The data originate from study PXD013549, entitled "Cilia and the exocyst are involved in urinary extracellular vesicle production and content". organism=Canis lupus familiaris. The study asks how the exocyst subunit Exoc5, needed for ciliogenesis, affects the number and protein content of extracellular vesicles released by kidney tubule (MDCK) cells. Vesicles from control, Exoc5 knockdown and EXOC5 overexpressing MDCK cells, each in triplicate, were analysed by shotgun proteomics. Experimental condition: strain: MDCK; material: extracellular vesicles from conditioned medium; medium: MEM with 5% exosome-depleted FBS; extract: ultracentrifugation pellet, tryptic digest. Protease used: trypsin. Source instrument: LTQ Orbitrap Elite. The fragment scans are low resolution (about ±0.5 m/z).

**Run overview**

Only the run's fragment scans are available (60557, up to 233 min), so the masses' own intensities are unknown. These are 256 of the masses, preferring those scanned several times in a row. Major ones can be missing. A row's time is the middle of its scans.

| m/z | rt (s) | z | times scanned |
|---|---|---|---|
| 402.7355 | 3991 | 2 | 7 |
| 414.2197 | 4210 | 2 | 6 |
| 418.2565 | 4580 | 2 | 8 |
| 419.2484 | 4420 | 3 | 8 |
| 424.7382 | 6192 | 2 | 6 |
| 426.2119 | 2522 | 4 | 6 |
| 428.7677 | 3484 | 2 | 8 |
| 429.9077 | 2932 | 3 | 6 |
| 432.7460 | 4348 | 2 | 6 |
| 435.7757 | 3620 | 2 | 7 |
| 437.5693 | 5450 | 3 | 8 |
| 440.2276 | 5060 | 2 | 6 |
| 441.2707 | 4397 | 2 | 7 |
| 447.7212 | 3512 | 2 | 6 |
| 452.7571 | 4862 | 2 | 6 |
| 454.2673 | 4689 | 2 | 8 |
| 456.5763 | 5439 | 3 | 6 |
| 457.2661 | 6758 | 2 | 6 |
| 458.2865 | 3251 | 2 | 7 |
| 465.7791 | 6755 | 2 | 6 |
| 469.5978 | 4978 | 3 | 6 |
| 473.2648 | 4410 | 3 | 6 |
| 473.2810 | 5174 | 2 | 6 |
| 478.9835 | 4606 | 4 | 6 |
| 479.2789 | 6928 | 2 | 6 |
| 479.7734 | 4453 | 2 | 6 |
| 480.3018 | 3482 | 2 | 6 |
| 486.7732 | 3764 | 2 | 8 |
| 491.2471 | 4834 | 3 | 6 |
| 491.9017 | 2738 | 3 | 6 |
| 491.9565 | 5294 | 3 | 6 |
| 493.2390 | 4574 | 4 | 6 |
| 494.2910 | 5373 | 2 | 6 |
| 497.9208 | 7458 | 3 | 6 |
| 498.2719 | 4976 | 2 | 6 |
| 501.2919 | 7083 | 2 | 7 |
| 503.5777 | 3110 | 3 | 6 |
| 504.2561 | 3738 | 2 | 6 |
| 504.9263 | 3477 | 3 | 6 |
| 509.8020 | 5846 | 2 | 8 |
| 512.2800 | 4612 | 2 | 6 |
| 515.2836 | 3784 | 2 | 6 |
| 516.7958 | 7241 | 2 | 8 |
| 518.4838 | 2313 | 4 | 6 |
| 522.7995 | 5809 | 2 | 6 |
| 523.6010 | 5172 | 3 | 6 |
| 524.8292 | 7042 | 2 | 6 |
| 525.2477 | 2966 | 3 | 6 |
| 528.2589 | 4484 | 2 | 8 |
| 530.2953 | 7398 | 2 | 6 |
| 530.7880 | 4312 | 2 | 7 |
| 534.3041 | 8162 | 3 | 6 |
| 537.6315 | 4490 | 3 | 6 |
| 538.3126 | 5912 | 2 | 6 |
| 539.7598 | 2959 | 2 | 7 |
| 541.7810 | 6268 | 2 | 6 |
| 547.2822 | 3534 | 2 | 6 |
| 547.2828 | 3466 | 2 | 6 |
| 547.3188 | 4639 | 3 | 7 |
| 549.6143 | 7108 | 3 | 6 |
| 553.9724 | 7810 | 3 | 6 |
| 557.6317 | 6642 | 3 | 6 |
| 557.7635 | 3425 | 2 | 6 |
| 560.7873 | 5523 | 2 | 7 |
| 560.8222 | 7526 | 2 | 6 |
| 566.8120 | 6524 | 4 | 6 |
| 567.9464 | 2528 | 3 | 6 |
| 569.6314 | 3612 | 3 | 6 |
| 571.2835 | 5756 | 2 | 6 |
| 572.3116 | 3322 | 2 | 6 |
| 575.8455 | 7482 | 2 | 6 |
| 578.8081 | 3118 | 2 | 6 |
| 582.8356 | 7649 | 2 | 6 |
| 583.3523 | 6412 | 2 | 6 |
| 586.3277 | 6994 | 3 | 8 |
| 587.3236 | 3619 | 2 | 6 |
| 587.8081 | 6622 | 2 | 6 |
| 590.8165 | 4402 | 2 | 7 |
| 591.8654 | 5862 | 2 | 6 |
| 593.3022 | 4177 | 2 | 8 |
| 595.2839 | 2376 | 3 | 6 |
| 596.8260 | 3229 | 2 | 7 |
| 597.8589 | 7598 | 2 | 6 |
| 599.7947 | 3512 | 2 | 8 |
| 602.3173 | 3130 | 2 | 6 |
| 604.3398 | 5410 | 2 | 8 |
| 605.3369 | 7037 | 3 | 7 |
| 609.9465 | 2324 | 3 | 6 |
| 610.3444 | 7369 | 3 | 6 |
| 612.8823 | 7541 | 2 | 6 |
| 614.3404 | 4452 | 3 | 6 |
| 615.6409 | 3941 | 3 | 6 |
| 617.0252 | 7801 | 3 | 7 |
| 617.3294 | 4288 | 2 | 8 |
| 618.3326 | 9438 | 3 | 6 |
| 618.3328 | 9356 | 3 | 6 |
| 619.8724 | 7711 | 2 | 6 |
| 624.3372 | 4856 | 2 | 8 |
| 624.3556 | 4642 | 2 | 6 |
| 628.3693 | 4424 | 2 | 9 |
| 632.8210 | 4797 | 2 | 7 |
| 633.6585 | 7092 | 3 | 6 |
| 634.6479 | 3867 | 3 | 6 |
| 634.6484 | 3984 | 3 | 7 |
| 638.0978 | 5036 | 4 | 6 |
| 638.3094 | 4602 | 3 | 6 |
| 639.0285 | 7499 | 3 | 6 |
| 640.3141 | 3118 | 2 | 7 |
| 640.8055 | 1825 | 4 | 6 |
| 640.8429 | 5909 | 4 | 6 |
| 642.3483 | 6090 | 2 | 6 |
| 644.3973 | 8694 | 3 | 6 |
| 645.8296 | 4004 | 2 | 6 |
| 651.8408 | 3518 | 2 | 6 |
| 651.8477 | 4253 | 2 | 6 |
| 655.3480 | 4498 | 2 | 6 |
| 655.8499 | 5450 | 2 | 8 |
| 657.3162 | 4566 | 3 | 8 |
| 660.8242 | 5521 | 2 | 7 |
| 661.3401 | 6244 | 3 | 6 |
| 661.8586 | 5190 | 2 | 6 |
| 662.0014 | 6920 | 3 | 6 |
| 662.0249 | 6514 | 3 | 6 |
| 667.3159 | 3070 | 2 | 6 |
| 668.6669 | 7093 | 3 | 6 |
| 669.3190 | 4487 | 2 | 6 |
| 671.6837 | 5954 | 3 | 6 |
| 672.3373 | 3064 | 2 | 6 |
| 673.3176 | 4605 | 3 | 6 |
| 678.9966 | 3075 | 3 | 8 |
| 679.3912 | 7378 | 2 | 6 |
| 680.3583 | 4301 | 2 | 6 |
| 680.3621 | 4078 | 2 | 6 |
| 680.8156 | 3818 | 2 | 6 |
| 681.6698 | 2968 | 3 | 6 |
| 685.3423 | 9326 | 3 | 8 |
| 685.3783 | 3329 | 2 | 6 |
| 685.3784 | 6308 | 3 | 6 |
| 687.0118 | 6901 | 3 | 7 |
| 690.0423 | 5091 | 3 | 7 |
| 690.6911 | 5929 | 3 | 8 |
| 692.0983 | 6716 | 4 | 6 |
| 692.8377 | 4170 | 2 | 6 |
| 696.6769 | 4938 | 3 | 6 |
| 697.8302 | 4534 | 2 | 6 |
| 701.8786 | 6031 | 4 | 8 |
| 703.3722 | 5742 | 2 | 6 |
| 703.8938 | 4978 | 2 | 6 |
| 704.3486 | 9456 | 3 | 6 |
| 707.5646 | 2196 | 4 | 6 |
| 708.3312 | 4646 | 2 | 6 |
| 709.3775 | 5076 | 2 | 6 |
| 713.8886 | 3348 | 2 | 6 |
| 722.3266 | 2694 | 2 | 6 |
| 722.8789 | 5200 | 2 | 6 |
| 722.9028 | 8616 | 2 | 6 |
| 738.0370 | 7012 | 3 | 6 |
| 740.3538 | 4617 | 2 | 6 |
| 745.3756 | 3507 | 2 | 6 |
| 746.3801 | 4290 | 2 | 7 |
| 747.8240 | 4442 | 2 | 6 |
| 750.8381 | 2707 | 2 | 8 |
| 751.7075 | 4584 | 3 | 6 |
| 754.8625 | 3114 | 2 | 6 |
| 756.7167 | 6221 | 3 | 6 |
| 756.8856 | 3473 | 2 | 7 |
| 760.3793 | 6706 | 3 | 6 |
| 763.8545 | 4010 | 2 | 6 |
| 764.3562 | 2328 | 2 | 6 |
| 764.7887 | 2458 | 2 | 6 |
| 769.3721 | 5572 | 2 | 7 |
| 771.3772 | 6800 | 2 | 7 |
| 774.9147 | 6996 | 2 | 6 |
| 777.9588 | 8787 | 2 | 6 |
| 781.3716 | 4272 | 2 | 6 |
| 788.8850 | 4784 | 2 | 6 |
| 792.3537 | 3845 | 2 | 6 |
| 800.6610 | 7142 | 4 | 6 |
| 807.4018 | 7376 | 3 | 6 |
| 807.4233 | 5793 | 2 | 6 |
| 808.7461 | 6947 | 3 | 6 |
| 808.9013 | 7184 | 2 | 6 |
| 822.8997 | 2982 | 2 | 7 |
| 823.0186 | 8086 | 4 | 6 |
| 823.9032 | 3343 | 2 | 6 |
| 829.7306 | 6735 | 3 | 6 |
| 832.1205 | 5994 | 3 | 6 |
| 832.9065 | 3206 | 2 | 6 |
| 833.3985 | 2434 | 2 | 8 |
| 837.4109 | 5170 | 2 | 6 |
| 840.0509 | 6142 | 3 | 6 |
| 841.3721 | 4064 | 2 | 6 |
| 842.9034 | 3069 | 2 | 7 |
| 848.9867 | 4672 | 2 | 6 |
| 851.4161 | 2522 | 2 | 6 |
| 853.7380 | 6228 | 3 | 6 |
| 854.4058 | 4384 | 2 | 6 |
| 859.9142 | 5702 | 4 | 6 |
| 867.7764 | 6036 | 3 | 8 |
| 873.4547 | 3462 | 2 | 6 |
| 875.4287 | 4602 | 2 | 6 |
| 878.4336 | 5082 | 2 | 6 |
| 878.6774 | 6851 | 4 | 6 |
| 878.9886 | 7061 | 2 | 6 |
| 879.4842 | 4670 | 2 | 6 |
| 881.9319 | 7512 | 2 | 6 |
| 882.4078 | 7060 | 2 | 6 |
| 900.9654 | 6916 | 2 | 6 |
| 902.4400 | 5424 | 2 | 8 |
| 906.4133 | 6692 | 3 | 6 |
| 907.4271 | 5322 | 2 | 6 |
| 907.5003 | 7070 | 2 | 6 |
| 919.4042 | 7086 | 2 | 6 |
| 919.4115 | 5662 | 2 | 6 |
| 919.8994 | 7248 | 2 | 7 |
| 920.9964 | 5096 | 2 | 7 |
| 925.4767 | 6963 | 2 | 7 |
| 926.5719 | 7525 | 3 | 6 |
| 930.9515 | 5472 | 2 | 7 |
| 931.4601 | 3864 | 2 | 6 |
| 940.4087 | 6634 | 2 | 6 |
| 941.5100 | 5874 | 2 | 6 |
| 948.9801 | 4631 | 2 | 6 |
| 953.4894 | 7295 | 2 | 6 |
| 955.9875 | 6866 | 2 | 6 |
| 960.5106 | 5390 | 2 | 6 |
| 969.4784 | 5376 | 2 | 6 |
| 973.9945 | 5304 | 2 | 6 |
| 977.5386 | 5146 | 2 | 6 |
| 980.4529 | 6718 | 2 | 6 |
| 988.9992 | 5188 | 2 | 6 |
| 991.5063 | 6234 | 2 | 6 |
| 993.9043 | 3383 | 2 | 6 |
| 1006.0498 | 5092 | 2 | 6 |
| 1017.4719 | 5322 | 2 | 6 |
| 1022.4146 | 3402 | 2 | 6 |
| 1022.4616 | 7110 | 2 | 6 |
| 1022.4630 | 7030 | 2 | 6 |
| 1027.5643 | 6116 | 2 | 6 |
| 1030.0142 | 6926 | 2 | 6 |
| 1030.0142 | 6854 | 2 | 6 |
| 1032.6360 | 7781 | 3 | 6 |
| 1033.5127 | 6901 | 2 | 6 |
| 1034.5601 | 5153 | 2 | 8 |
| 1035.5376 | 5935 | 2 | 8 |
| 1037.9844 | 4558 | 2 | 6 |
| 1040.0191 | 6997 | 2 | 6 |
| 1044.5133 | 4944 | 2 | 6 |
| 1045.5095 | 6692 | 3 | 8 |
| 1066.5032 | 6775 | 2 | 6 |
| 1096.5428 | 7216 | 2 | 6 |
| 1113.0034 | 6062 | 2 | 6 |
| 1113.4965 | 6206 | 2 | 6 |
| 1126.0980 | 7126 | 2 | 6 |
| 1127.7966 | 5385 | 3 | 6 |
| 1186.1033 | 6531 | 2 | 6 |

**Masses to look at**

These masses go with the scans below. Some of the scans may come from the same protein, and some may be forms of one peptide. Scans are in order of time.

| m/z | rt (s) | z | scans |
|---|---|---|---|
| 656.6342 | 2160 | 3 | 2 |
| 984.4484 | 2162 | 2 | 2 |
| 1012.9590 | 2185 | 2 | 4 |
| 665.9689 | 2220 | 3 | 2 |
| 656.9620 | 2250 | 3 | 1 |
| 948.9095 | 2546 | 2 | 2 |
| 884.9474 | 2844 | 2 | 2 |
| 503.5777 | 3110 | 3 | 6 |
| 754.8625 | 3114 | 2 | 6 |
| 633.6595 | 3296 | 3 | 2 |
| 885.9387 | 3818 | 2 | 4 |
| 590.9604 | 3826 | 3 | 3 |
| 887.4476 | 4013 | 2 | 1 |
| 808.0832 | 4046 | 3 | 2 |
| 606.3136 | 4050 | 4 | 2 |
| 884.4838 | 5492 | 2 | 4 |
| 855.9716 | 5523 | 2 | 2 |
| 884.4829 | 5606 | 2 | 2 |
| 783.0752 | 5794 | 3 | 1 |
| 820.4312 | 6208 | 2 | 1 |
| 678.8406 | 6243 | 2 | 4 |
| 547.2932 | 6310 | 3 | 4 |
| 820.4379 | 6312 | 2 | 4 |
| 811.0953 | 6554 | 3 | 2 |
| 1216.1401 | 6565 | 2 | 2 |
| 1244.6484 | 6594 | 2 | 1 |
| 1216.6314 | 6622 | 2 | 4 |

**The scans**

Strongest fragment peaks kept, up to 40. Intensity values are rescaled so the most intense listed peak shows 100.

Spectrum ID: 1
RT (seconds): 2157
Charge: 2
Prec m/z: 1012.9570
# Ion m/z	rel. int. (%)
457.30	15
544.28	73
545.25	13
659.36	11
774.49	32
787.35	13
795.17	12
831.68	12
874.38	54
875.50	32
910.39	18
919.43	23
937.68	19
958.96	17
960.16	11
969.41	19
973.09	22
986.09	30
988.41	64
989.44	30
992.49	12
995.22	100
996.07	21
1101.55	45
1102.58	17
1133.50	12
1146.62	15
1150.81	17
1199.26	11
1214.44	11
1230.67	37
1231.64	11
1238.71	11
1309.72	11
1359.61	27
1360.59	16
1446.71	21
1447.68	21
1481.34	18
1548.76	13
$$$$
Annotated peaks: none made
Hits: not identified

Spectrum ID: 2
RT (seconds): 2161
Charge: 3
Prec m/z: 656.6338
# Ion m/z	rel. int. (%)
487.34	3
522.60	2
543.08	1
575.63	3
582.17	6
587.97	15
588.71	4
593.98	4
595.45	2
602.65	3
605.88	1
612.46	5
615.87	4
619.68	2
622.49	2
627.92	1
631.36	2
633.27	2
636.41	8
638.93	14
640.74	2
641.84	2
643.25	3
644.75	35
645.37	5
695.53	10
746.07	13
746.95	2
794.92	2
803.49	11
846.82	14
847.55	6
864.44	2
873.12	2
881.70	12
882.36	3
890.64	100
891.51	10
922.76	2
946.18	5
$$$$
Annotated peaks: y(16)^2 = 890.64, y(15)^2 = 846.82, y(13)^2 = 746.07, y(16)-H2O^2 = 881.70, y(14)^2 = 803.49, y(12)^2 = 695.53, y(4) = 487.34
Hits:
#1 STSSDTSEELNSQDSPRK (very strong)

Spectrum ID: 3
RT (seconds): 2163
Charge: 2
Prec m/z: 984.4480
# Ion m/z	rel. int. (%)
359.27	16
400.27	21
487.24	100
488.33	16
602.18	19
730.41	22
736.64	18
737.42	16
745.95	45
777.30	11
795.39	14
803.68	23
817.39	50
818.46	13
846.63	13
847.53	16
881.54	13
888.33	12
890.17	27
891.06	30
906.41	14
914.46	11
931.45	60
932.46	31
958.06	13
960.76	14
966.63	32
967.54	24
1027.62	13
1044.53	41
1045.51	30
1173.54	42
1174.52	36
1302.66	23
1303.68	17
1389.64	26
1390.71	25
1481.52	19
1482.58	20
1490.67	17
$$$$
The same neutral mass as scan 2, in a different charge state and at about the same time. Shared peaks include that scan's y(4), y(13)^2 and y(14)^2.
Annotated peaks: y(4) = 487.24, y(8) = 931.45, y(7) = 817.39, y(13)^2 = 745.95, y(10) = 1173.54, y(9) = 1044.53, y(10)+i = 1174.52, y(8)+i = 932.46, y(9)+i = 1045.51, y(12) = 1389.64, y(12)+i = 1390.71, y(11) = 1302.66, y(14)^2 = 803.68, y(6) = 730.41, y(3) = 400.27, b(14)+i = 1482.58, y(5) = 602.18, b(14) = 1481.52, y(13) = 1490.67, y(11)+i = 1303.68, y(4)+i = 488.33, b(8) = 795.39, y(7)+i = 818.46, y(16)-H2O^2 = 881.54, y(8)-NH3 = 914.46, b(8)-H2O = 777.30
Hits:
#1 STSSDTSEELNSQDSPRK (very strong)

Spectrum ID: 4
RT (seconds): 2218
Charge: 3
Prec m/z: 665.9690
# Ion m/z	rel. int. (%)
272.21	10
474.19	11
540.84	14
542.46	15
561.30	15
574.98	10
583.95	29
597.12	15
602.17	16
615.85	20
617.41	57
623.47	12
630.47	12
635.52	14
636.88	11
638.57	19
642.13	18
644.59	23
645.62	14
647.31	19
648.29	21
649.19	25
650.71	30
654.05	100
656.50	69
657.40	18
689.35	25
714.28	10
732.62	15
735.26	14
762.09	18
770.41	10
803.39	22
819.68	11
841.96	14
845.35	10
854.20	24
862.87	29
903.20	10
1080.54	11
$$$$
Annotated peaks: b(12)^2 = 654.05, b(16)^2 = 862.87, y(6) = 689.35, y(7) = 803.39, b(14)^2 = 762.09, y(5) = 602.17, b(11)^2 = 597.12, b(10)^2 = 540.84, b(7) = 735.26, b(10) = 1080.54, y(4) = 474.19, b(15)^2 = 819.68, y(2) = 272.21
Hits:
#1 RSTSSDTSEELNSQDSPR (strong)

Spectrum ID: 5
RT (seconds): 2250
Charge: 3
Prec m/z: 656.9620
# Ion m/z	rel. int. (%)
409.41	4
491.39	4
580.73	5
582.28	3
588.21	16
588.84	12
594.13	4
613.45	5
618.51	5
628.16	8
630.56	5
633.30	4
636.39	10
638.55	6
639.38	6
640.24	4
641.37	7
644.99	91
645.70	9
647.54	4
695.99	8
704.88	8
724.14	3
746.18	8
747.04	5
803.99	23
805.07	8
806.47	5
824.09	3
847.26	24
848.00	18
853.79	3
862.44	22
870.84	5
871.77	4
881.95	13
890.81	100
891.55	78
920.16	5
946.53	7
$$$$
Compared with scan 2, this peptide measures about 0.98 Da heavier. Recurring here: that scan's y(12)^2, y(15)^2 and y(16)^2.
Annotated peaks: y(16)^2 = 890.81, y(15)^2 = 847.26, y(14)^2 = 803.99, y(10)^2 = 588.21, y(16)-H2O^2 = 881.95, y(12)^2 = 695.99
Hits:
#1 STSSDTSEELN(+0.98)SQDSPRK (moderate)
#2 STSSDTSEELNSQ(+0.98)DSPRK (very weak)

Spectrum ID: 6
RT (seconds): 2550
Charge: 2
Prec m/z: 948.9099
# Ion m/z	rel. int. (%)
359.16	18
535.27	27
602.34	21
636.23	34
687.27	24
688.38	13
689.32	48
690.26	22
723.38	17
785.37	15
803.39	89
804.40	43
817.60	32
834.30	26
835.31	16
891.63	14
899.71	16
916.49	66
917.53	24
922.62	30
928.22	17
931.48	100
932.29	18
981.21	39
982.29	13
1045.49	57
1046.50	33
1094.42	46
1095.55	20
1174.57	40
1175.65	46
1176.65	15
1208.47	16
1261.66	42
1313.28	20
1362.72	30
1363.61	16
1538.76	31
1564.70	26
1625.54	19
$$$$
Against scan 4, this peptide measures about 99.08 Da lighter. The peaks in common include scan 4's y(5), y(6) and y(7). Moved by the same mass: scan 4's b(7) to 636.23 (b(6) here).
Annotated peaks: y(7) = 803.39, y(8) = 916.49, y(9) = 1045.49, y(6) = 689.32, b(10) = 1094.42, y(7)+i = 804.40, y(11) = 1261.66, y(10) = 1174.57, b(6) = 636.23, y(9)+i = 1046.50, b(14) = 1538.76, y(12) = 1362.72, b(5) = 535.27, y(14) = 1564.70, b(8)-H2O = 834.30, y(8)+i = 917.53, y(6)+i = 690.26, y(5) = 602.34, b(10)+i = 1095.55, b(15) = 1625.54, y(3) = 359.16, b(7) = 723.38, b(8)-H2O+i = 835.31, y(12)+i = 1363.61, b(11) = 1208.47, y(7)-H2O = 785.37
Hits:
#1 (+57.02)-STSSDTSEELNSQDSPR (moderate)

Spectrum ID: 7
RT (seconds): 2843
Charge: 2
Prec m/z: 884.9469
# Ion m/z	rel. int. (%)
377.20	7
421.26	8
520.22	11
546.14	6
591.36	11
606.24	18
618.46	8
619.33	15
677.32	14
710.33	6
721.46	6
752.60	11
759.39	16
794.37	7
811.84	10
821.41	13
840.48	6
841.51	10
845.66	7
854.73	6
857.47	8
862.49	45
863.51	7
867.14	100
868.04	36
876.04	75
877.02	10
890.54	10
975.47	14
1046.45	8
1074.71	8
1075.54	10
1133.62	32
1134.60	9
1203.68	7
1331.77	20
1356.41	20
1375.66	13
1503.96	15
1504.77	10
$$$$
Annotated peaks: prec-H2O^2 = 876.04, y(8) = 862.49, y(11) = 1133.62, y(13) = 1331.77, y(6) = 606.24, y(15) = 1503.96, b(6)-NH3 = 619.33, y(7) = 677.32, y(9) = 975.47, b(14)-NH3 = 1375.66, y(16)^2 = 821.41, b(5)-NH3 = 520.22, y(15)^2 or b(15)-H2O^2 = 752.60, b(10)-NH3 = 1075.54, b(16)^2 or y(16)-H2O^2 = 811.84, b(9)-NH3 = 890.54, y(11)+i = 1134.60, b(4)-NH3 = 421.26, y(10) = 1046.45, b(6)-H2O = 618.46, b(10)-H2O = 1074.71, b(8) = 794.37, y(8)+i = 863.51, b(12)-NH3 = 1203.68, y(3) = 377.20
Hits:
#1 QHGDVVSAIK(+57.02)AGGDETK (strong)

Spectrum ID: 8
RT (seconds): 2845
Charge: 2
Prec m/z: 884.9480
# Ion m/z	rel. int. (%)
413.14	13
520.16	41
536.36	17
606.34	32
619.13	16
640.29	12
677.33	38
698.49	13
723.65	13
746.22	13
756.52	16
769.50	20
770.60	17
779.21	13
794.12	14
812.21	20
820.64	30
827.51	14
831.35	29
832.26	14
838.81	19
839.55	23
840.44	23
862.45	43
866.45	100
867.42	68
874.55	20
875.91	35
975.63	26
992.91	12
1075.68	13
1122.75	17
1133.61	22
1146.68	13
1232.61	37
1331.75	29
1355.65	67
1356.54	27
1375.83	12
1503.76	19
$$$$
The same precursor as scan 7 and at about the same time. Recurring here: that scan's y(6), y(7), y(8), y(9), y(11) and y(13).
Annotated peaks: y(8) = 862.45, b(5)-NH3 = 520.16, y(7) = 677.33, y(12) = 1232.61, prec-H2O^2 = 875.91, y(6) = 606.34, y(13) = 1331.75, y(9) = 975.63, y(11) = 1133.61, b(16)^2 or y(16)-H2O^2 = 812.21, y(15) or b(15)-H2O = 1503.76, b(10)-NH3 = 1075.68, b(11)-NH3 = 1146.68
Hits:
#1 QHGDVVSAIK(+57.02)AGGDETK (strong)

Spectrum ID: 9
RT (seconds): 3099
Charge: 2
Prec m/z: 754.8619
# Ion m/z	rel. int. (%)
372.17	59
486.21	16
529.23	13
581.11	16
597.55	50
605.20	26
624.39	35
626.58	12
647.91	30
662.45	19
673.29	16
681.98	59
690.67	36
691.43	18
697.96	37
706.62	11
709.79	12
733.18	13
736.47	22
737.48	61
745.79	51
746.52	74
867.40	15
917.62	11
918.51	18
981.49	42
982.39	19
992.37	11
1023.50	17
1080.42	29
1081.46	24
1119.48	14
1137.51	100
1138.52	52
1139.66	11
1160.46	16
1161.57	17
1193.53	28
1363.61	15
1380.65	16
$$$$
Annotated peaks: y(10) = 1137.51, b(13)^2 or y(13)-H2O^2 = 681.98, b(4) = 372.17, y(10)+i = 1138.52, prec-H2O^2 = 745.79, y(13)^2 = 690.67, b(12)^2 = 624.39, y(9) = 1080.42, y(9)+i = 1081.46, y(12)^2 = 662.45, b(10) = 1023.50, y(13) = 1380.65, b(11) = 1160.46, y(4) = 486.21, y(13)-NH3 = 1363.61, y(10)-H2O = 1119.48, y(8) = 917.62
Hits:
#1 KGAN(+0.98)GYGFNLHSDK (strong)

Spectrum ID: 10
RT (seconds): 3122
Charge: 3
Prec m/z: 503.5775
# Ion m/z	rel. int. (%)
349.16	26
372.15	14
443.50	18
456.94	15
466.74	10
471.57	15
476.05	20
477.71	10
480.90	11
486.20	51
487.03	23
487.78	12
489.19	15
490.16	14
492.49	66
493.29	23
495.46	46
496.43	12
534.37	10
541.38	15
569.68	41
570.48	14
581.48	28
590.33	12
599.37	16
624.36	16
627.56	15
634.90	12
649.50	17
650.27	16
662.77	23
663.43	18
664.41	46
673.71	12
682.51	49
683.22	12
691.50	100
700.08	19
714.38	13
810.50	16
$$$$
Annotated peaks: y(4) = 486.20, y(10)^2 = 569.68, y(3) = 349.16, b(12)^2 = 624.36, y(5) = 599.37, y(9)^2 = 541.38, y(6) = 714.38
Hits:
#1 KGANGYGFN(+0.98)LHSDK (weak)
#2 KGAN(+0.98)GYGFNLHSDK (very weak)

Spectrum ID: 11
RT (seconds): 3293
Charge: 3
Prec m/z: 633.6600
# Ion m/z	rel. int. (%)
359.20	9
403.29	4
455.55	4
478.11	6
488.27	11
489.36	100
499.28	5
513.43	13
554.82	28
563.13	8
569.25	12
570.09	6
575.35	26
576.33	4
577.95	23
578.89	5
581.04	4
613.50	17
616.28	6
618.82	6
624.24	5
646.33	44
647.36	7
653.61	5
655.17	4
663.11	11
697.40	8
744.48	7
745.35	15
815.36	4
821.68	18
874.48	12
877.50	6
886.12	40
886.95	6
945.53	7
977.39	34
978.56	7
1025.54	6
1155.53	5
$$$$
Annotated peaks: y(6) = 646.33, y(16)^2 = 886.12, y(5) = 575.35, b(10)^2 = 577.95, y(15)^2 = 821.68, y(7) = 745.35, b(9)^2 = 513.43, y(8) = 874.48, b(12)^2 = 663.11, y(4) = 488.27, y(3) = 359.20, b(13)-H2O^2 = 697.40, y(9) = 945.53, b(6) = 744.48, y(6)+i = 647.36, b(9) = 1025.54, y(11) = 1155.53, y(5)+i = 576.33
Hits:
#1 KENSREPLAEVASESPR (very strong)

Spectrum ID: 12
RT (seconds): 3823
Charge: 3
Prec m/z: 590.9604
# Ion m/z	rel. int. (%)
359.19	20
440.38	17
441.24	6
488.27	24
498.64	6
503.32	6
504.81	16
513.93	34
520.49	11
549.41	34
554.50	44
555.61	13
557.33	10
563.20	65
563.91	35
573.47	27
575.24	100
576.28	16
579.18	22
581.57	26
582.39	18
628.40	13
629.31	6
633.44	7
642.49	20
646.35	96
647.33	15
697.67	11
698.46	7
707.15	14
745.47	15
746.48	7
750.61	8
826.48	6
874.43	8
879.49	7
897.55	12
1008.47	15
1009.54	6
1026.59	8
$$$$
Relative to scan 11, this peptide measures about 128.10 Da lighter. Shared peaks include scan 11's y(3), y(4), y(5), y(6), y(7) and y(8). Moved by the same mass, divided by the ion's charge: that scan's b(9) to 897.55 (b(8) here), b(10)^2 to 513.93 (b(9)^2 here).
Annotated peaks: y(5) = 575.24, y(6) = 646.35, b(10)^2 = 563.20, b(10)-H2O^2 = 554.50, b(9)^2 = 513.93, y(4) = 488.27, y(3) = 359.19, b(12)^2 = 642.49, b(8)-H2O^2 = 440.38, b(9)-H2O^2 = 504.81, y(5)+i = 576.28, y(7) = 745.47, y(6)+i = 647.33, b(9)-H2O = 1008.47, b(13)^2 = 707.15, y(6)-H2O = 628.40, b(8) = 897.55, y(5)-H2O = 557.33, b(14)^2 = 750.61, y(8) = 874.43, b(9) = 1026.59, y(7)+i = 746.48, b(12)-H2O^2 = 633.44, b(8)-H2O = 879.49, b(7) = 826.48, b(9)-H2O+i = 1009.54
Hits:
#1 ENSREPLAEVASESPR (very strong)

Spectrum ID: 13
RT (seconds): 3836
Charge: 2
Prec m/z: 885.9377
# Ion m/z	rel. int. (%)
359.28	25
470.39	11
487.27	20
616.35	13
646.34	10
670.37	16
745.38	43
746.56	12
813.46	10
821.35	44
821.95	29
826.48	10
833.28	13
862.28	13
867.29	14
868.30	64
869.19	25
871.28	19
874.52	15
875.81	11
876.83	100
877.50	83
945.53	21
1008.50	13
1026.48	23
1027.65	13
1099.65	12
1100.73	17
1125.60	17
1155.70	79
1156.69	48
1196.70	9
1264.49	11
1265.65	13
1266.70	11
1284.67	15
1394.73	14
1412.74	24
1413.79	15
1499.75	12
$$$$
The same neutral mass as scan 12, in a different charge state and at about the same time. Recurring here: scan 12's b(7), b(9), y(3), y(6), y(7) and y(8).
Annotated peaks: prec-H2O^2 = 876.83, y(11) = 1155.70, y(11)+i = 1156.69, y(15)^2 = 821.35, y(7) = 745.38, y(3) = 359.28, b(13) = 1412.74, b(9) = 1026.48, y(9) = 945.53, b(4) = 487.27, b(10) = 1125.60, y(8) = 874.52, y(12) = 1284.67, b(13)+i = 1413.79, b(13)-H2O = 1394.73, b(5) = 616.35, b(9)+i = 1027.65, b(12)-H2O = 1265.65, b(9)-H2O = 1008.50, y(7)+i = 746.56, b(14) = 1499.75, y(4)-H2O or b(4)-NH3 = 470.39, b(7) = 826.48, y(6) = 646.34, b(11) = 1196.70
Hits:
#1 ENSREPLAEVASESPR (very strong)

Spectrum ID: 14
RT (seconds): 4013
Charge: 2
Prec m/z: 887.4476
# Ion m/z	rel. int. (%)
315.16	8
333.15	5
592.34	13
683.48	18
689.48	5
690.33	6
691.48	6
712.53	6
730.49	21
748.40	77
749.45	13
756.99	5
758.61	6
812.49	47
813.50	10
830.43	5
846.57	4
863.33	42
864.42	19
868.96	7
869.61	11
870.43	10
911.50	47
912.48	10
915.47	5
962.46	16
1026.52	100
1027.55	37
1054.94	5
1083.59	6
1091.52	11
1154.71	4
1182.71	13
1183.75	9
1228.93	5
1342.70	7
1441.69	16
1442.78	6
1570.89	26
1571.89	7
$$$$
Annotated peaks: b(9) = 1026.52, y(7) = 748.40, b(7) = 812.49, b(8) = 911.50, y(8) = 863.33, b(9)+i = 1027.55, b(14) = 1570.89, y(13)^2 = 730.49, y(8)+i = 864.42, b(6) = 683.48, y(9) = 962.46, b(13) = 1441.69, y(5) = 592.34, y(7)+i = 749.45, b(11) = 1182.71, y(10) = 1091.52, b(7)+i = 813.50, b(8)+i = 912.48, b(11)+i = 1183.75, b(3) = 315.16, b(14)+i = 1571.89, b(12) = 1342.70, b(10) = 1083.59, y(3) = 333.15, a(11) = 1154.71
Hits:
#1 AQDRIVEVN(+0.98)GVC(+57.02)VEGK (very strong)

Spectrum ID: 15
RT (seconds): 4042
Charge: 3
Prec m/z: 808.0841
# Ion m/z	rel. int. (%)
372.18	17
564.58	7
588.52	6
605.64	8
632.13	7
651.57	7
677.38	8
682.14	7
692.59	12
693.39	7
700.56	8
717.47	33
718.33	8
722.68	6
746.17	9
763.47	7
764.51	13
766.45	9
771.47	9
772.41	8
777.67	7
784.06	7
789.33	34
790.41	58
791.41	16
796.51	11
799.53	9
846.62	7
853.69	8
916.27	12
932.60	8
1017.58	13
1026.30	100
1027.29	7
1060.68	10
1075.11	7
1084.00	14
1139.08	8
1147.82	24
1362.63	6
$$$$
Annotated peaks: y(18)^2 = 1026.30, b(15)^2 = 789.33, y(6) = 717.47, y(21)^2 = 1147.82, b(4) = 372.18, y(19)^2 = 1084.00, y(16)^2 = 916.27, b(8) = 796.51, y(9) = 1060.68, b(14)^2 = 746.17, y(8) = 932.60, y(12)^2 = 700.56, y(6)+i = 718.33, b(16)^2 = 853.69, b(13)^2 = 682.14, y(11)^2 = 632.13, y(10)^2 = 588.52, b(13) = 1362.63
Hits:
#1 KGAN(+0.98)GYGFNLHSDKSKPGQFIR (strong)

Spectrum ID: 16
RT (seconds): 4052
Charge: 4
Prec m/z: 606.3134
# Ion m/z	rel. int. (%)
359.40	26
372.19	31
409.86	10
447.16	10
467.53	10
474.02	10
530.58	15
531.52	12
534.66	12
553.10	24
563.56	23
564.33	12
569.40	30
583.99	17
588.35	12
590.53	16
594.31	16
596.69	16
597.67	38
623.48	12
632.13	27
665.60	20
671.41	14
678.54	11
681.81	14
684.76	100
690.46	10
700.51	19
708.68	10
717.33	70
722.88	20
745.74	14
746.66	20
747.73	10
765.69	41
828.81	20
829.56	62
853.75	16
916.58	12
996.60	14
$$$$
Same neutral mass as scan 15, at another charge and at about the same time. Shared peaks include that scan's b(4), b(13)^2, b(14)^2, b(16)^2, y(6), y(10)^2 and y(12)^2.
Annotated peaks: y(18)^3 = 684.76, y(6) = 717.33, y(21)^3 = 765.69, b(4) = 372.19, y(11)^2 or b(7)-NH3 = 632.13, y(6)^2 = 359.40, y(20)^3 = 746.66, y(19)^3 = 722.88, y(17)^3 = 665.60, y(12)^2 = 700.51, b(16)^2 = 853.75, b(13)^2 = 681.81, b(14)^2 = 745.74, y(10)^2 = 588.35
Hits:
#1 KGAN(+0.98)GYGFNLHSDKSKPGQFIR (moderate)
#2 KGANGYGFN(+0.98)LHSDKSKPGQFIR (very weak)

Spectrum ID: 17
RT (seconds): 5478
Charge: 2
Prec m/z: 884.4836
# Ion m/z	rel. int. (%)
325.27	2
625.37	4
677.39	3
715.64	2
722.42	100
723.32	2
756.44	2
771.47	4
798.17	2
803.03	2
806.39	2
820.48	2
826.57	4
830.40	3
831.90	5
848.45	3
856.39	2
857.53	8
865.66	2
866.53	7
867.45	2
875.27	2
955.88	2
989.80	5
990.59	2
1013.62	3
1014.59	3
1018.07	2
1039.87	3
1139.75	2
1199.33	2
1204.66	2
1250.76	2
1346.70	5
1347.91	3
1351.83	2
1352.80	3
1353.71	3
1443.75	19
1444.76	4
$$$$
Annotated peaks: none made
Hits: unassigned

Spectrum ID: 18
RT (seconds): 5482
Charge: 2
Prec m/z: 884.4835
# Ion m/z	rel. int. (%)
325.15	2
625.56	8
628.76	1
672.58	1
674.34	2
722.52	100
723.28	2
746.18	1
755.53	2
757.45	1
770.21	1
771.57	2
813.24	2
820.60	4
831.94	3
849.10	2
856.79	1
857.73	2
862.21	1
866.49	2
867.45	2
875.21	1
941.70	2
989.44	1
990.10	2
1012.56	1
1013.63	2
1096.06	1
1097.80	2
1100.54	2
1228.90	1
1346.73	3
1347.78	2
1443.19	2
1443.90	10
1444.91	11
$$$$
Annotated peaks: none made
Hits: not identified

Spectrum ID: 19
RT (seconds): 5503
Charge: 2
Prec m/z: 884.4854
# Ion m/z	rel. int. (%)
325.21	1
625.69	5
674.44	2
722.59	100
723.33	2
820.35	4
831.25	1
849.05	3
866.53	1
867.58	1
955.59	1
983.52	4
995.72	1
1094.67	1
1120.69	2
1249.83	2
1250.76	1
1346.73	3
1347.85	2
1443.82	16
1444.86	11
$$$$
Annotated peaks: b(11) = 1346.73, b(11)+i = 1347.85, b(8) = 955.59
Hits:
#1 (+57.02)-LLVVDKETDEFFKK (very weak)
#2 LLVVDK(+57.02)ETDEFFKK (very weak)

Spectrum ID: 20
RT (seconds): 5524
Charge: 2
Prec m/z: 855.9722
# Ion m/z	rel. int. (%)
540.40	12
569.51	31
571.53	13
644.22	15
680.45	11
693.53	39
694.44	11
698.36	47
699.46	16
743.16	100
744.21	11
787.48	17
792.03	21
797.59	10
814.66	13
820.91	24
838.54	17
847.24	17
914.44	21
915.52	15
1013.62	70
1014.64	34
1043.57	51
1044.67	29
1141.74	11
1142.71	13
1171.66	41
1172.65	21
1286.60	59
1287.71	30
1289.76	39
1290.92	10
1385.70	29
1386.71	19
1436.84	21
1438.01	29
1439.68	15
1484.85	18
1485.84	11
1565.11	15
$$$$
Annotated peaks: y(12)^2 = 743.16, b(9) = 1013.62, y(10) = 1286.60, y(8) = 1043.57, y(5) = 698.36, y(9) = 1171.66, b(11) = 1289.76, y(11)^2 = 693.53, b(9)+i = 1014.64, y(4) = 569.51, y(10)+i = 1287.71, y(11) = 1385.70, y(8)+i = 1044.67, b(12) = 1436.84, y(9)+i = 1172.65, y(7) = 914.44, y(11)+i = 1386.71, y(12) = 1484.85, prec-H2O^2 = 847.24, y(5)+i = 699.46, y(10)^2 = 644.22, y(7)+i = 915.52, b(10) = 1142.71, b(5) = 540.40, y(5)-H2O = 680.45, y(12)+i = 1485.84, b(11)+i = 1290.92, b(7) = 797.59
Hits:
#1 LLVVDKETDEFFKK (very strong)

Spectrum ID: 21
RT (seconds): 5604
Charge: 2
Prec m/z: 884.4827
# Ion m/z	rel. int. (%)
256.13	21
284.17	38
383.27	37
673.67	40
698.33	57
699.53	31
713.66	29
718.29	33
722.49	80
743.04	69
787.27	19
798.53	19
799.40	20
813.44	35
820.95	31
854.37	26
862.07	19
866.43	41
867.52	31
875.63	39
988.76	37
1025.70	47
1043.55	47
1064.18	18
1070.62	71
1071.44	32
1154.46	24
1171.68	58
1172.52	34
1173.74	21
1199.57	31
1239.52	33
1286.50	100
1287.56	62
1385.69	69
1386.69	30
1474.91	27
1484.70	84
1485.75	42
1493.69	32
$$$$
Against scan 20, this peptide measures about 57.02 Da heavier. The peaks in common include scan 20's y(5), y(8), y(9), y(10), y(11), y(12) and y(12)^2. Shifted by that mass: that scan's b(7) to 854.37, b(9) to 1070.62, b(10) to 1199.57, b(12) to 1493.69.
Annotated peaks: y(10) = 1286.50, y(12) = 1484.70, b(9) = 1070.62, y(12)^2 = 743.04, y(11) = 1385.69, y(10)+i = 1287.56, y(9) = 1171.68, y(5) = 698.33, y(8) = 1043.55, y(12)+i = 1485.75, prec-H2O^2 = 875.63, b(2) = 284.17, b(3) = 383.27, y(6) = 813.44, y(9)+i = 1172.52, b(9)+i = 1071.44, b(12) = 1493.69, y(5)+i = 699.53, b(10) = 1199.57, y(11)+i = 1386.69, b(7) = 854.37, a(2) = 256.13, y(13)^2 = 799.40
Hits:
#1 (+57.02)-LLVVDKETDEFFKK (moderate)

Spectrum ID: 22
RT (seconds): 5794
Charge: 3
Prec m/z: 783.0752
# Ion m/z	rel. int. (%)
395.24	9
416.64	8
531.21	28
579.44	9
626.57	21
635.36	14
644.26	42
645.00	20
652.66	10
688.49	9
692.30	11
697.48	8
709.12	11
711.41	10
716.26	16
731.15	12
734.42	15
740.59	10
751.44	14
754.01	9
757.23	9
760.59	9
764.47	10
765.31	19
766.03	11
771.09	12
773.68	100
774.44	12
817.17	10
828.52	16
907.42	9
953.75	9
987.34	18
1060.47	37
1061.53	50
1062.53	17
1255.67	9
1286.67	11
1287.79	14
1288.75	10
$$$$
Annotated peaks: y(9) = 1061.53, y(11)^2 or b(12)^2 = 644.26, b(10) = 1060.47, b(10)^2 or y(9)^2 = 531.21, y(9)+i = 1062.53, y(15)^2 = 828.52, y(6) = 716.26, y(11) = 1287.79, b(14)^2 = 766.03, b(12) = 1286.67, b(6) or b(13)^2 = 692.30, y(7) = 817.17, y(11)+i = 1288.75, y(13)-H2O^2 = 740.59, b(11)^2 = 579.44, y(17)^2 = 953.75
Hits:
#1 PSQEHLTGPLPEPFTNGEIRK (strong)

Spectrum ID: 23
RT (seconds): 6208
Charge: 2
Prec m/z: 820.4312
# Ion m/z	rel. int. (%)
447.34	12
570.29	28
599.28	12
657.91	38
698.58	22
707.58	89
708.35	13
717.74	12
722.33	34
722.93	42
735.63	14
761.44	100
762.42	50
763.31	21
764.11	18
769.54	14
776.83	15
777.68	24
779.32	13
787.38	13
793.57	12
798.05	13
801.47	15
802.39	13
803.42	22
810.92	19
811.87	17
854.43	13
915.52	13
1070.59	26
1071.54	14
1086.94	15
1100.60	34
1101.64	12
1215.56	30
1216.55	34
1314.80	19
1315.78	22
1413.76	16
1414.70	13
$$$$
Annotated peaks: y(11)^2 = 707.58, y(10)^2 = 657.91, y(8) = 1100.60, y(9) = 1215.56, y(4) = 570.29, b(9) = 1070.59, y(10) = 1314.80, y(11) = 1413.76, b(9)+i = 1071.54, y(11)+i = 1414.70, y(7) = 915.52, b(7) = 854.43, y(9)-H2O^2 = 599.28, y(8)+i = 1101.64
Hits:
#1 LLVVDK(+57.02)ETDEFFK (very weak)

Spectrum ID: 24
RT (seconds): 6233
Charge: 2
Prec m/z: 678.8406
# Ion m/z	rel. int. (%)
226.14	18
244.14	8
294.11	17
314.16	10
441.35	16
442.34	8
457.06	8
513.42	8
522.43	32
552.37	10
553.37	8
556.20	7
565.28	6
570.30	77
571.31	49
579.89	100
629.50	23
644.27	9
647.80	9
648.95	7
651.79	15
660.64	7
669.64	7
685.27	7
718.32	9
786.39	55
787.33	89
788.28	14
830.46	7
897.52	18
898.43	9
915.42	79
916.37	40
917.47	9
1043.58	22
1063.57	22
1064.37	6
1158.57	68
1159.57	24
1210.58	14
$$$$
Annotated peaks: y(9)^2 = 579.89, b(7) = 787.33, y(7) = 915.42, y(4) = 570.30, y(9) = 1158.57, y(6) = 786.39, y(8)^2 = 522.43, y(9)+i = 1159.57, y(10)^2 = 629.50, b(9) = 1063.57, y(8) = 1043.58, y(2) = 294.11, y(3) = 441.35, b(10) = 1210.58, b(7)+i = 788.28, b(3) = 314.16, y(4)-H2O = 552.37, y(8)-H2O^2 = 513.42, y(5) = 685.27, b(9)+i = 1064.37
Hits:
#1 VVDKETDEFFK (very strong)

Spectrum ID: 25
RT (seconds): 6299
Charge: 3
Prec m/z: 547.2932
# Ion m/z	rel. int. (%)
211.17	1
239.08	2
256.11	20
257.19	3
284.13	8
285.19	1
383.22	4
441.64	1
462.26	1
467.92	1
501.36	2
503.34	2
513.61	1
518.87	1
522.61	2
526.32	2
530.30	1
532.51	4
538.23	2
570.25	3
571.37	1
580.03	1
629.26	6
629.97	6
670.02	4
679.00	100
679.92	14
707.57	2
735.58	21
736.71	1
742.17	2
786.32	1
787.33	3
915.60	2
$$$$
Compared with scan 24, this peptide measures about 283.19 Da heavier. The peaks in common include scan 24's y(4), y(6) and y(10)^2.
Annotated peaks: y(11)^2 = 679.00, y(12)^2 = 735.58, a(2) = 256.11, b(2) = 284.13, y(10)^2 = 629.26, y(11)-H2O^2 = 670.02, b(3) = 383.22, y(4) = 570.25, y(6) = 786.32, y(4)+i = 571.37
Hits:
#1 (+57.02)-LLVVDKETDEFFK (strong)

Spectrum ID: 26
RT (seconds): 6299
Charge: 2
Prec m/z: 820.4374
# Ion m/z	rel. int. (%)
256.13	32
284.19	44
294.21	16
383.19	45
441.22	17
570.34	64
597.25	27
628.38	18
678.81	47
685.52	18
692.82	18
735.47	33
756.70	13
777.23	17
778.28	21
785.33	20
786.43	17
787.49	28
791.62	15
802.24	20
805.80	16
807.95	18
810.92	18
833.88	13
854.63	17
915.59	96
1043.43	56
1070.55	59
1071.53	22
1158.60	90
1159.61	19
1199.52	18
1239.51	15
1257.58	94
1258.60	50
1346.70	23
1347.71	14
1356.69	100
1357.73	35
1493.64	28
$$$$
Same neutral mass as scan 25, in a different charge state and at about the same time. Shared peaks include that scan's b(2), b(3), y(4), y(11)^2 and y(12)^2.
Annotated peaks: y(11) = 1356.69, y(7) = 915.59, y(10) = 1257.58, y(9) = 1158.60, y(4) = 570.34, b(9) = 1070.55, y(8) = 1043.43, y(10)+i = 1258.60, y(11)^2 = 678.81, b(3) = 383.19, b(2) = 284.19, y(11)+i = 1357.73, y(12)^2 = 735.47, a(2) = 256.13, b(12) = 1493.64, b(5) = 597.25, b(11) = 1346.70, b(9)+i = 1071.53, y(9)+i = 1159.61, y(5) = 685.52, b(10) = 1199.52, b(7) = 854.63, y(3) = 441.22, y(2) = 294.21, y(10)-H2O = 1239.51, b(11)+i = 1347.71
Hits:
#1 (+57.02)-LLVVDKETDEFFK (strong)

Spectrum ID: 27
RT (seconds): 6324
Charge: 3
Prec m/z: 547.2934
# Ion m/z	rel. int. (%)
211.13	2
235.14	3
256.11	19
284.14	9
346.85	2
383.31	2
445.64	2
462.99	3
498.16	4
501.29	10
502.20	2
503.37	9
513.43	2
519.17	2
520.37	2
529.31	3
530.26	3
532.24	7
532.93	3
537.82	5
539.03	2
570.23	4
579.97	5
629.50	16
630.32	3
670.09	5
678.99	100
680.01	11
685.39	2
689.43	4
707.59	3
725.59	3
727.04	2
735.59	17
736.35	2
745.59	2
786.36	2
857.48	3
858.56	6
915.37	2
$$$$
The same precursor as scan 25 and at about the same time. The peaks in common include that scan's b(2), y(4), y(6), y(10)^2, y(11)^2 and y(12)^2.
Annotated peaks: y(11)^2 = 678.99, a(2) = 256.11, y(12)^2 = 735.59, y(10)^2 = 629.50, b(2) = 284.14, y(9)^2 = 579.97, y(4) = 570.23, b(6) = 725.59, y(5) = 685.39, y(7) = 915.37, y(6) = 786.36
Hits:
#1 (+57.02)-LLVVDKETDEFFK (strong)

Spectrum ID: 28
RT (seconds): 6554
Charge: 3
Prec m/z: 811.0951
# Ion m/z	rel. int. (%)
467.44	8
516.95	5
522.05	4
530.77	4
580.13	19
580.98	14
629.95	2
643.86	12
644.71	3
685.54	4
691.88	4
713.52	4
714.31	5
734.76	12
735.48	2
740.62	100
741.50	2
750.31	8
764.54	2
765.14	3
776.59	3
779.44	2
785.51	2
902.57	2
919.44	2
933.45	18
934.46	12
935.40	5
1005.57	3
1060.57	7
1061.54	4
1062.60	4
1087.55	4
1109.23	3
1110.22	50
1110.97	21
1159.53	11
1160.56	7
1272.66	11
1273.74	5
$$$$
Annotated peaks: y(20)^3 = 740.62, y(20)^2 = 1110.22, b(11)^2 or y(10)^2 = 580.13, y(8) = 933.45, y(8)+i = 934.46, y(11) or b(12) = 1272.66, y(10) = 1159.53, y(8)^2 = 467.44, b(14)^2 = 750.31, y(10)+i = 1160.56, b(9) = 1005.57, y(14)^2 = 764.54
Hits:
#1 VIPSQEHLTGPLPEPFTNGEIR (strong)

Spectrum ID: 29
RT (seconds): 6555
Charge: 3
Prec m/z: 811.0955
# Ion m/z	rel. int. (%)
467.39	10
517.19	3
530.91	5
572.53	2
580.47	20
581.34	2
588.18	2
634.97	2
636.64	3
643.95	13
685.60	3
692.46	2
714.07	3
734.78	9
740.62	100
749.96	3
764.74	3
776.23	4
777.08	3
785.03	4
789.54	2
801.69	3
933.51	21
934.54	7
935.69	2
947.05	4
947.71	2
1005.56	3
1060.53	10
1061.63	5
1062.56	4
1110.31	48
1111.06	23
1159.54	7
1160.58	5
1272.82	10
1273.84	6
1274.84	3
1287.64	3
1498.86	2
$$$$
Same precursor as scan 28 and at about the same time. Recurring here: scan 28's b(9), b(14)^2, y(8), y(8)^2, y(14)^2, y(20)^2 and y(20)^3.
Annotated peaks: y(20)^3 = 740.62, y(20)^2 = 1110.31, y(8) = 933.51, b(11)^2 or y(10)^2 = 580.47, y(8)^2 = 467.39, b(12) or y(11) = 1272.82, y(20)-H2O^3 or y(20)-NH3^3 = 734.78, y(8)+i = 934.54, b(14)^2 = 749.96, y(13)^2 = 714.07, y(14)^2 = 764.74, b(9) = 1005.56, y(5) = 588.18, b(15)-H2O^2 = 789.54, b(14) = 1498.86
Hits:
#1 VIPSQEHLTGPLPEPFTNGEIR (strong)

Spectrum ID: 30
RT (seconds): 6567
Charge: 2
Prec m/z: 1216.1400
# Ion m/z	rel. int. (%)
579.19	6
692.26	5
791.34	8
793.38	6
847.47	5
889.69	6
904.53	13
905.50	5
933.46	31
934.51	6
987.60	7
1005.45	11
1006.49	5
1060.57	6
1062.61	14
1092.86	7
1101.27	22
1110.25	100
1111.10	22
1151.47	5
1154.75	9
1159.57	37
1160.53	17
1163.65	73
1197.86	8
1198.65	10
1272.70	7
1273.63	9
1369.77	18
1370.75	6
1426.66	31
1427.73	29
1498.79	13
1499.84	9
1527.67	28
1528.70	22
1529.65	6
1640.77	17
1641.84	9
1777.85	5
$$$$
Same neutral mass as scan 29, in a different charge state and at about the same time. Recurring here: scan 29's b(9), b(14), y(8) and y(20)^2.
Annotated peaks: y(20)^2 = 1110.25, y(10) or b(11) = 1159.57, y(13) = 1426.66, y(8) = 933.46, y(13)+i = 1427.73, y(14) = 1527.67, y(20)-H2O^2 = 1101.27, y(14)+i = 1528.70, b(13) or y(12) = 1369.77, y(15) = 1640.77, y(9) or b(10) = 1062.61, b(14) = 1498.79, b(8) = 904.53, b(9) = 1005.45, b(14)+i = 1499.84, y(15)+i = 1641.84, b(7) = 791.34, b(9)-H2O = 987.60, y(8)+i = 934.51, y(16)^2 = 889.69, b(9)+i = 1006.49, b(8)+i = 905.50, y(16) = 1777.85
Hits:
#1 VIPSQEHLTGPLPEPFTNGEIR (strong)

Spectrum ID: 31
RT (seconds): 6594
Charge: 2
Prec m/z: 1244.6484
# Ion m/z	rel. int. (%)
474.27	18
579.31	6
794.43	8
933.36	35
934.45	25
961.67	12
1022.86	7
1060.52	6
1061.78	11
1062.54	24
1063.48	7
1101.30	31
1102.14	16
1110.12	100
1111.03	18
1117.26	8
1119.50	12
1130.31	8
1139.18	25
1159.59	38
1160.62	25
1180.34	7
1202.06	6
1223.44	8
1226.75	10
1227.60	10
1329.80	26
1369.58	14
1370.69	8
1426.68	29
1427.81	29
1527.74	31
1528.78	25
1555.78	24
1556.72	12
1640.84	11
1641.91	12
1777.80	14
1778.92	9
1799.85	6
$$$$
Compared with scan 30, the neutral mass is about 57.02 Da heavier. Shared peaks include that scan's y(8), y(13), y(14), y(15), y(16) and y(20)^2. Moved by the same mass: that scan's b(8) to 961.67, b(14) to 1555.78.
Annotated peaks: y(20)^2 = 1110.12, y(10) = 1159.59, y(8) = 933.36, y(14) = 1527.74, b(20)^2 or y(20)-H2O^2 = 1101.30, y(13)+i = 1427.81, y(13) = 1426.68, b(12) = 1329.80, y(8)+i = 934.45, y(10)+i = 1160.62, y(14)+i = 1528.78, b(14) = 1555.78, y(9) or b(9) = 1062.54, y(4) = 474.27, y(16) = 1777.80, y(12) = 1369.58, b(14)+i = 1556.72, b(8) = 961.67, y(15)+i = 1641.91, b(10) = 1119.50, y(19)^2 = 1061.78, y(15) = 1640.84, y(16)+i = 1778.92, y(12)+i = 1370.69, b(16) = 1799.85
Hits:
#1 (+57.02)-VIPSQEHLTGPLPEPFTNGEIR (moderate)

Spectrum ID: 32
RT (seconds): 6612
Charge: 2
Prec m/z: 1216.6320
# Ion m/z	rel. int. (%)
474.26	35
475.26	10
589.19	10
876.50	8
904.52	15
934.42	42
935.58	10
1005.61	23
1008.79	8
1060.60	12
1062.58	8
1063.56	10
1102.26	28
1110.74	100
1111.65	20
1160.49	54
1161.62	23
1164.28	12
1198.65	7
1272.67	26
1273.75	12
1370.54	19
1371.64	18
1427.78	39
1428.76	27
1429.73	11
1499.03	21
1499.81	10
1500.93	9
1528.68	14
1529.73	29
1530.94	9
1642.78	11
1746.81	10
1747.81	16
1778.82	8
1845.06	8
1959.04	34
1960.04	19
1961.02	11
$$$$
Against scan 30, the neutral mass is about 0.98 Da heavier. Recurring here: that scan's b(8), b(9), b(14) and y(20)^2.
Annotated peaks: y(20)^2 = 1110.74, y(10) = 1160.49, y(8) = 934.42, y(13) = 1427.78, y(4) = 474.26, b(18) = 1959.04, y(13)+i = 1428.76, b(12) = 1272.67, y(10)+i = 1161.62, b(9) = 1005.61, b(14) = 1499.03, y(12) = 1370.54, b(18)+i = 1960.04, y(12)+i = 1371.64, b(8) = 904.52, y(14) = 1528.68, y(4)+i = 475.26, y(9) = 1063.56, y(8)+i = 935.58, y(5) = 589.19, y(16) = 1778.82, b(19)^2 = 1008.79, a(8) = 876.50, b(10) = 1062.58
Hits:
#1 VIPSQEHLTGPLPEPFTN(+0.98)GEIR (very strong)

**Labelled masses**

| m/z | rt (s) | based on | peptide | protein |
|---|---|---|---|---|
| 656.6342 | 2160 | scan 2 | STSSDTSEELNSQDSPRK | NHERF1 |
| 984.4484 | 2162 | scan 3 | STSSDTSEELNSQDSPRK | NHERF1 |
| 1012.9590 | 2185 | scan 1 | unknown | - |
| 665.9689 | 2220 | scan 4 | RSTSSDTSEELNSQDSPR | NHERF1 |
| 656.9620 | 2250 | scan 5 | STSSDTSEELN(+0.98)SQDSPRK (uncertain) | NHERF1, if the peptide is right |
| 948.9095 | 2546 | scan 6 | (+57.02)-STSSDTSEELNSQDSPR (uncertain) | NHERF1, if the peptide is right |
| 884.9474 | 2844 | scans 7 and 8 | QHGDVVSAIK(+57.02)AGGDETK | NHERF1 |
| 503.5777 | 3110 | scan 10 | KGANGYGFN(+0.98)LHSDK (site uncertain) | NHERF1 |
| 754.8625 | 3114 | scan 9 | KGAN(+0.98)GYGFNLHSDK | NHERF1 |
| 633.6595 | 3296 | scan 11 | KENSREPLAEVASESPR | NHERF1 |
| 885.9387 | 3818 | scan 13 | ENSREPLAEVASESPR | NHERF1 |
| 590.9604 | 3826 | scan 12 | ENSREPLAEVASESPR | NHERF1 |
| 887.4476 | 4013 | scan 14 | AQDRIVEVN(+0.98)GVC(+57.02)VEGK | NHERF1 |
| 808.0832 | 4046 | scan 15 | KGAN(+0.98)GYGFNLHSDKSKPGQFIR | NHERF1 |
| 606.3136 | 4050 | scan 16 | KGAN(+0.98)GYGFNLHSDKSKPGQFIR (site uncertain) | NHERF1 |
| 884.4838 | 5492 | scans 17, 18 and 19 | (+57.02)-LLVVDKETDEFFKK (only a guess) | NHERF1, if the peptide is right |
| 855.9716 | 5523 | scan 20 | LLVVDKETDEFFKK | NHERF1 |
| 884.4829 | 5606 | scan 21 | (+57.02)-LLVVDKETDEFFKK (uncertain) | NHERF1, if the peptide is right |
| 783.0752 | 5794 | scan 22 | PSQEHLTGPLPEPFTNGEIRK | NHERF1 |
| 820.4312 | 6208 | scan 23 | LLVVDK(+57.02)ETDEFFK (only a guess) | NHERF1, if the peptide is right |
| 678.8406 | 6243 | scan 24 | VVDKETDEFFK | NHERF1 |
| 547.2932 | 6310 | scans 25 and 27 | (+57.02)-LLVVDKETDEFFK | NHERF1 |
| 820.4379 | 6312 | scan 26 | (+57.02)-LLVVDKETDEFFK | NHERF1 |
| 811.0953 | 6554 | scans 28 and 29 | VIPSQEHLTGPLPEPFTNGEIR | NHERF1 |
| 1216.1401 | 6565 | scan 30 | VIPSQEHLTGPLPEPFTNGEIR | NHERF1 |
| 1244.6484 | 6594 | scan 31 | (+57.02)-VIPSQEHLTGPLPEPFTNGEIR (uncertain) | NHERF1, if the peptide is right |
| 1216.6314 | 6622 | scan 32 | VIPSQEHLTGPLPEPFTN(+0.98)GEIR | NHERF1 |

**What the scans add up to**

- Scans 2, 3, 4, 7, 8, 9, 10, 11, 12, 13, 14, 15, 16, 20, 22, 24, 25, 26, 27, 28, 29, 30 and 32: 13 peptides of Na(+)/H(+) exchange regulatory cofactor NHE-RF (NHERF1, A0A8P0SA85). These scans cover residues 166-187, 202-248, 251-289 and 294-312 of its 366 residues. Scans 5, 6, 19, 21, 23 and 31 may belong here too.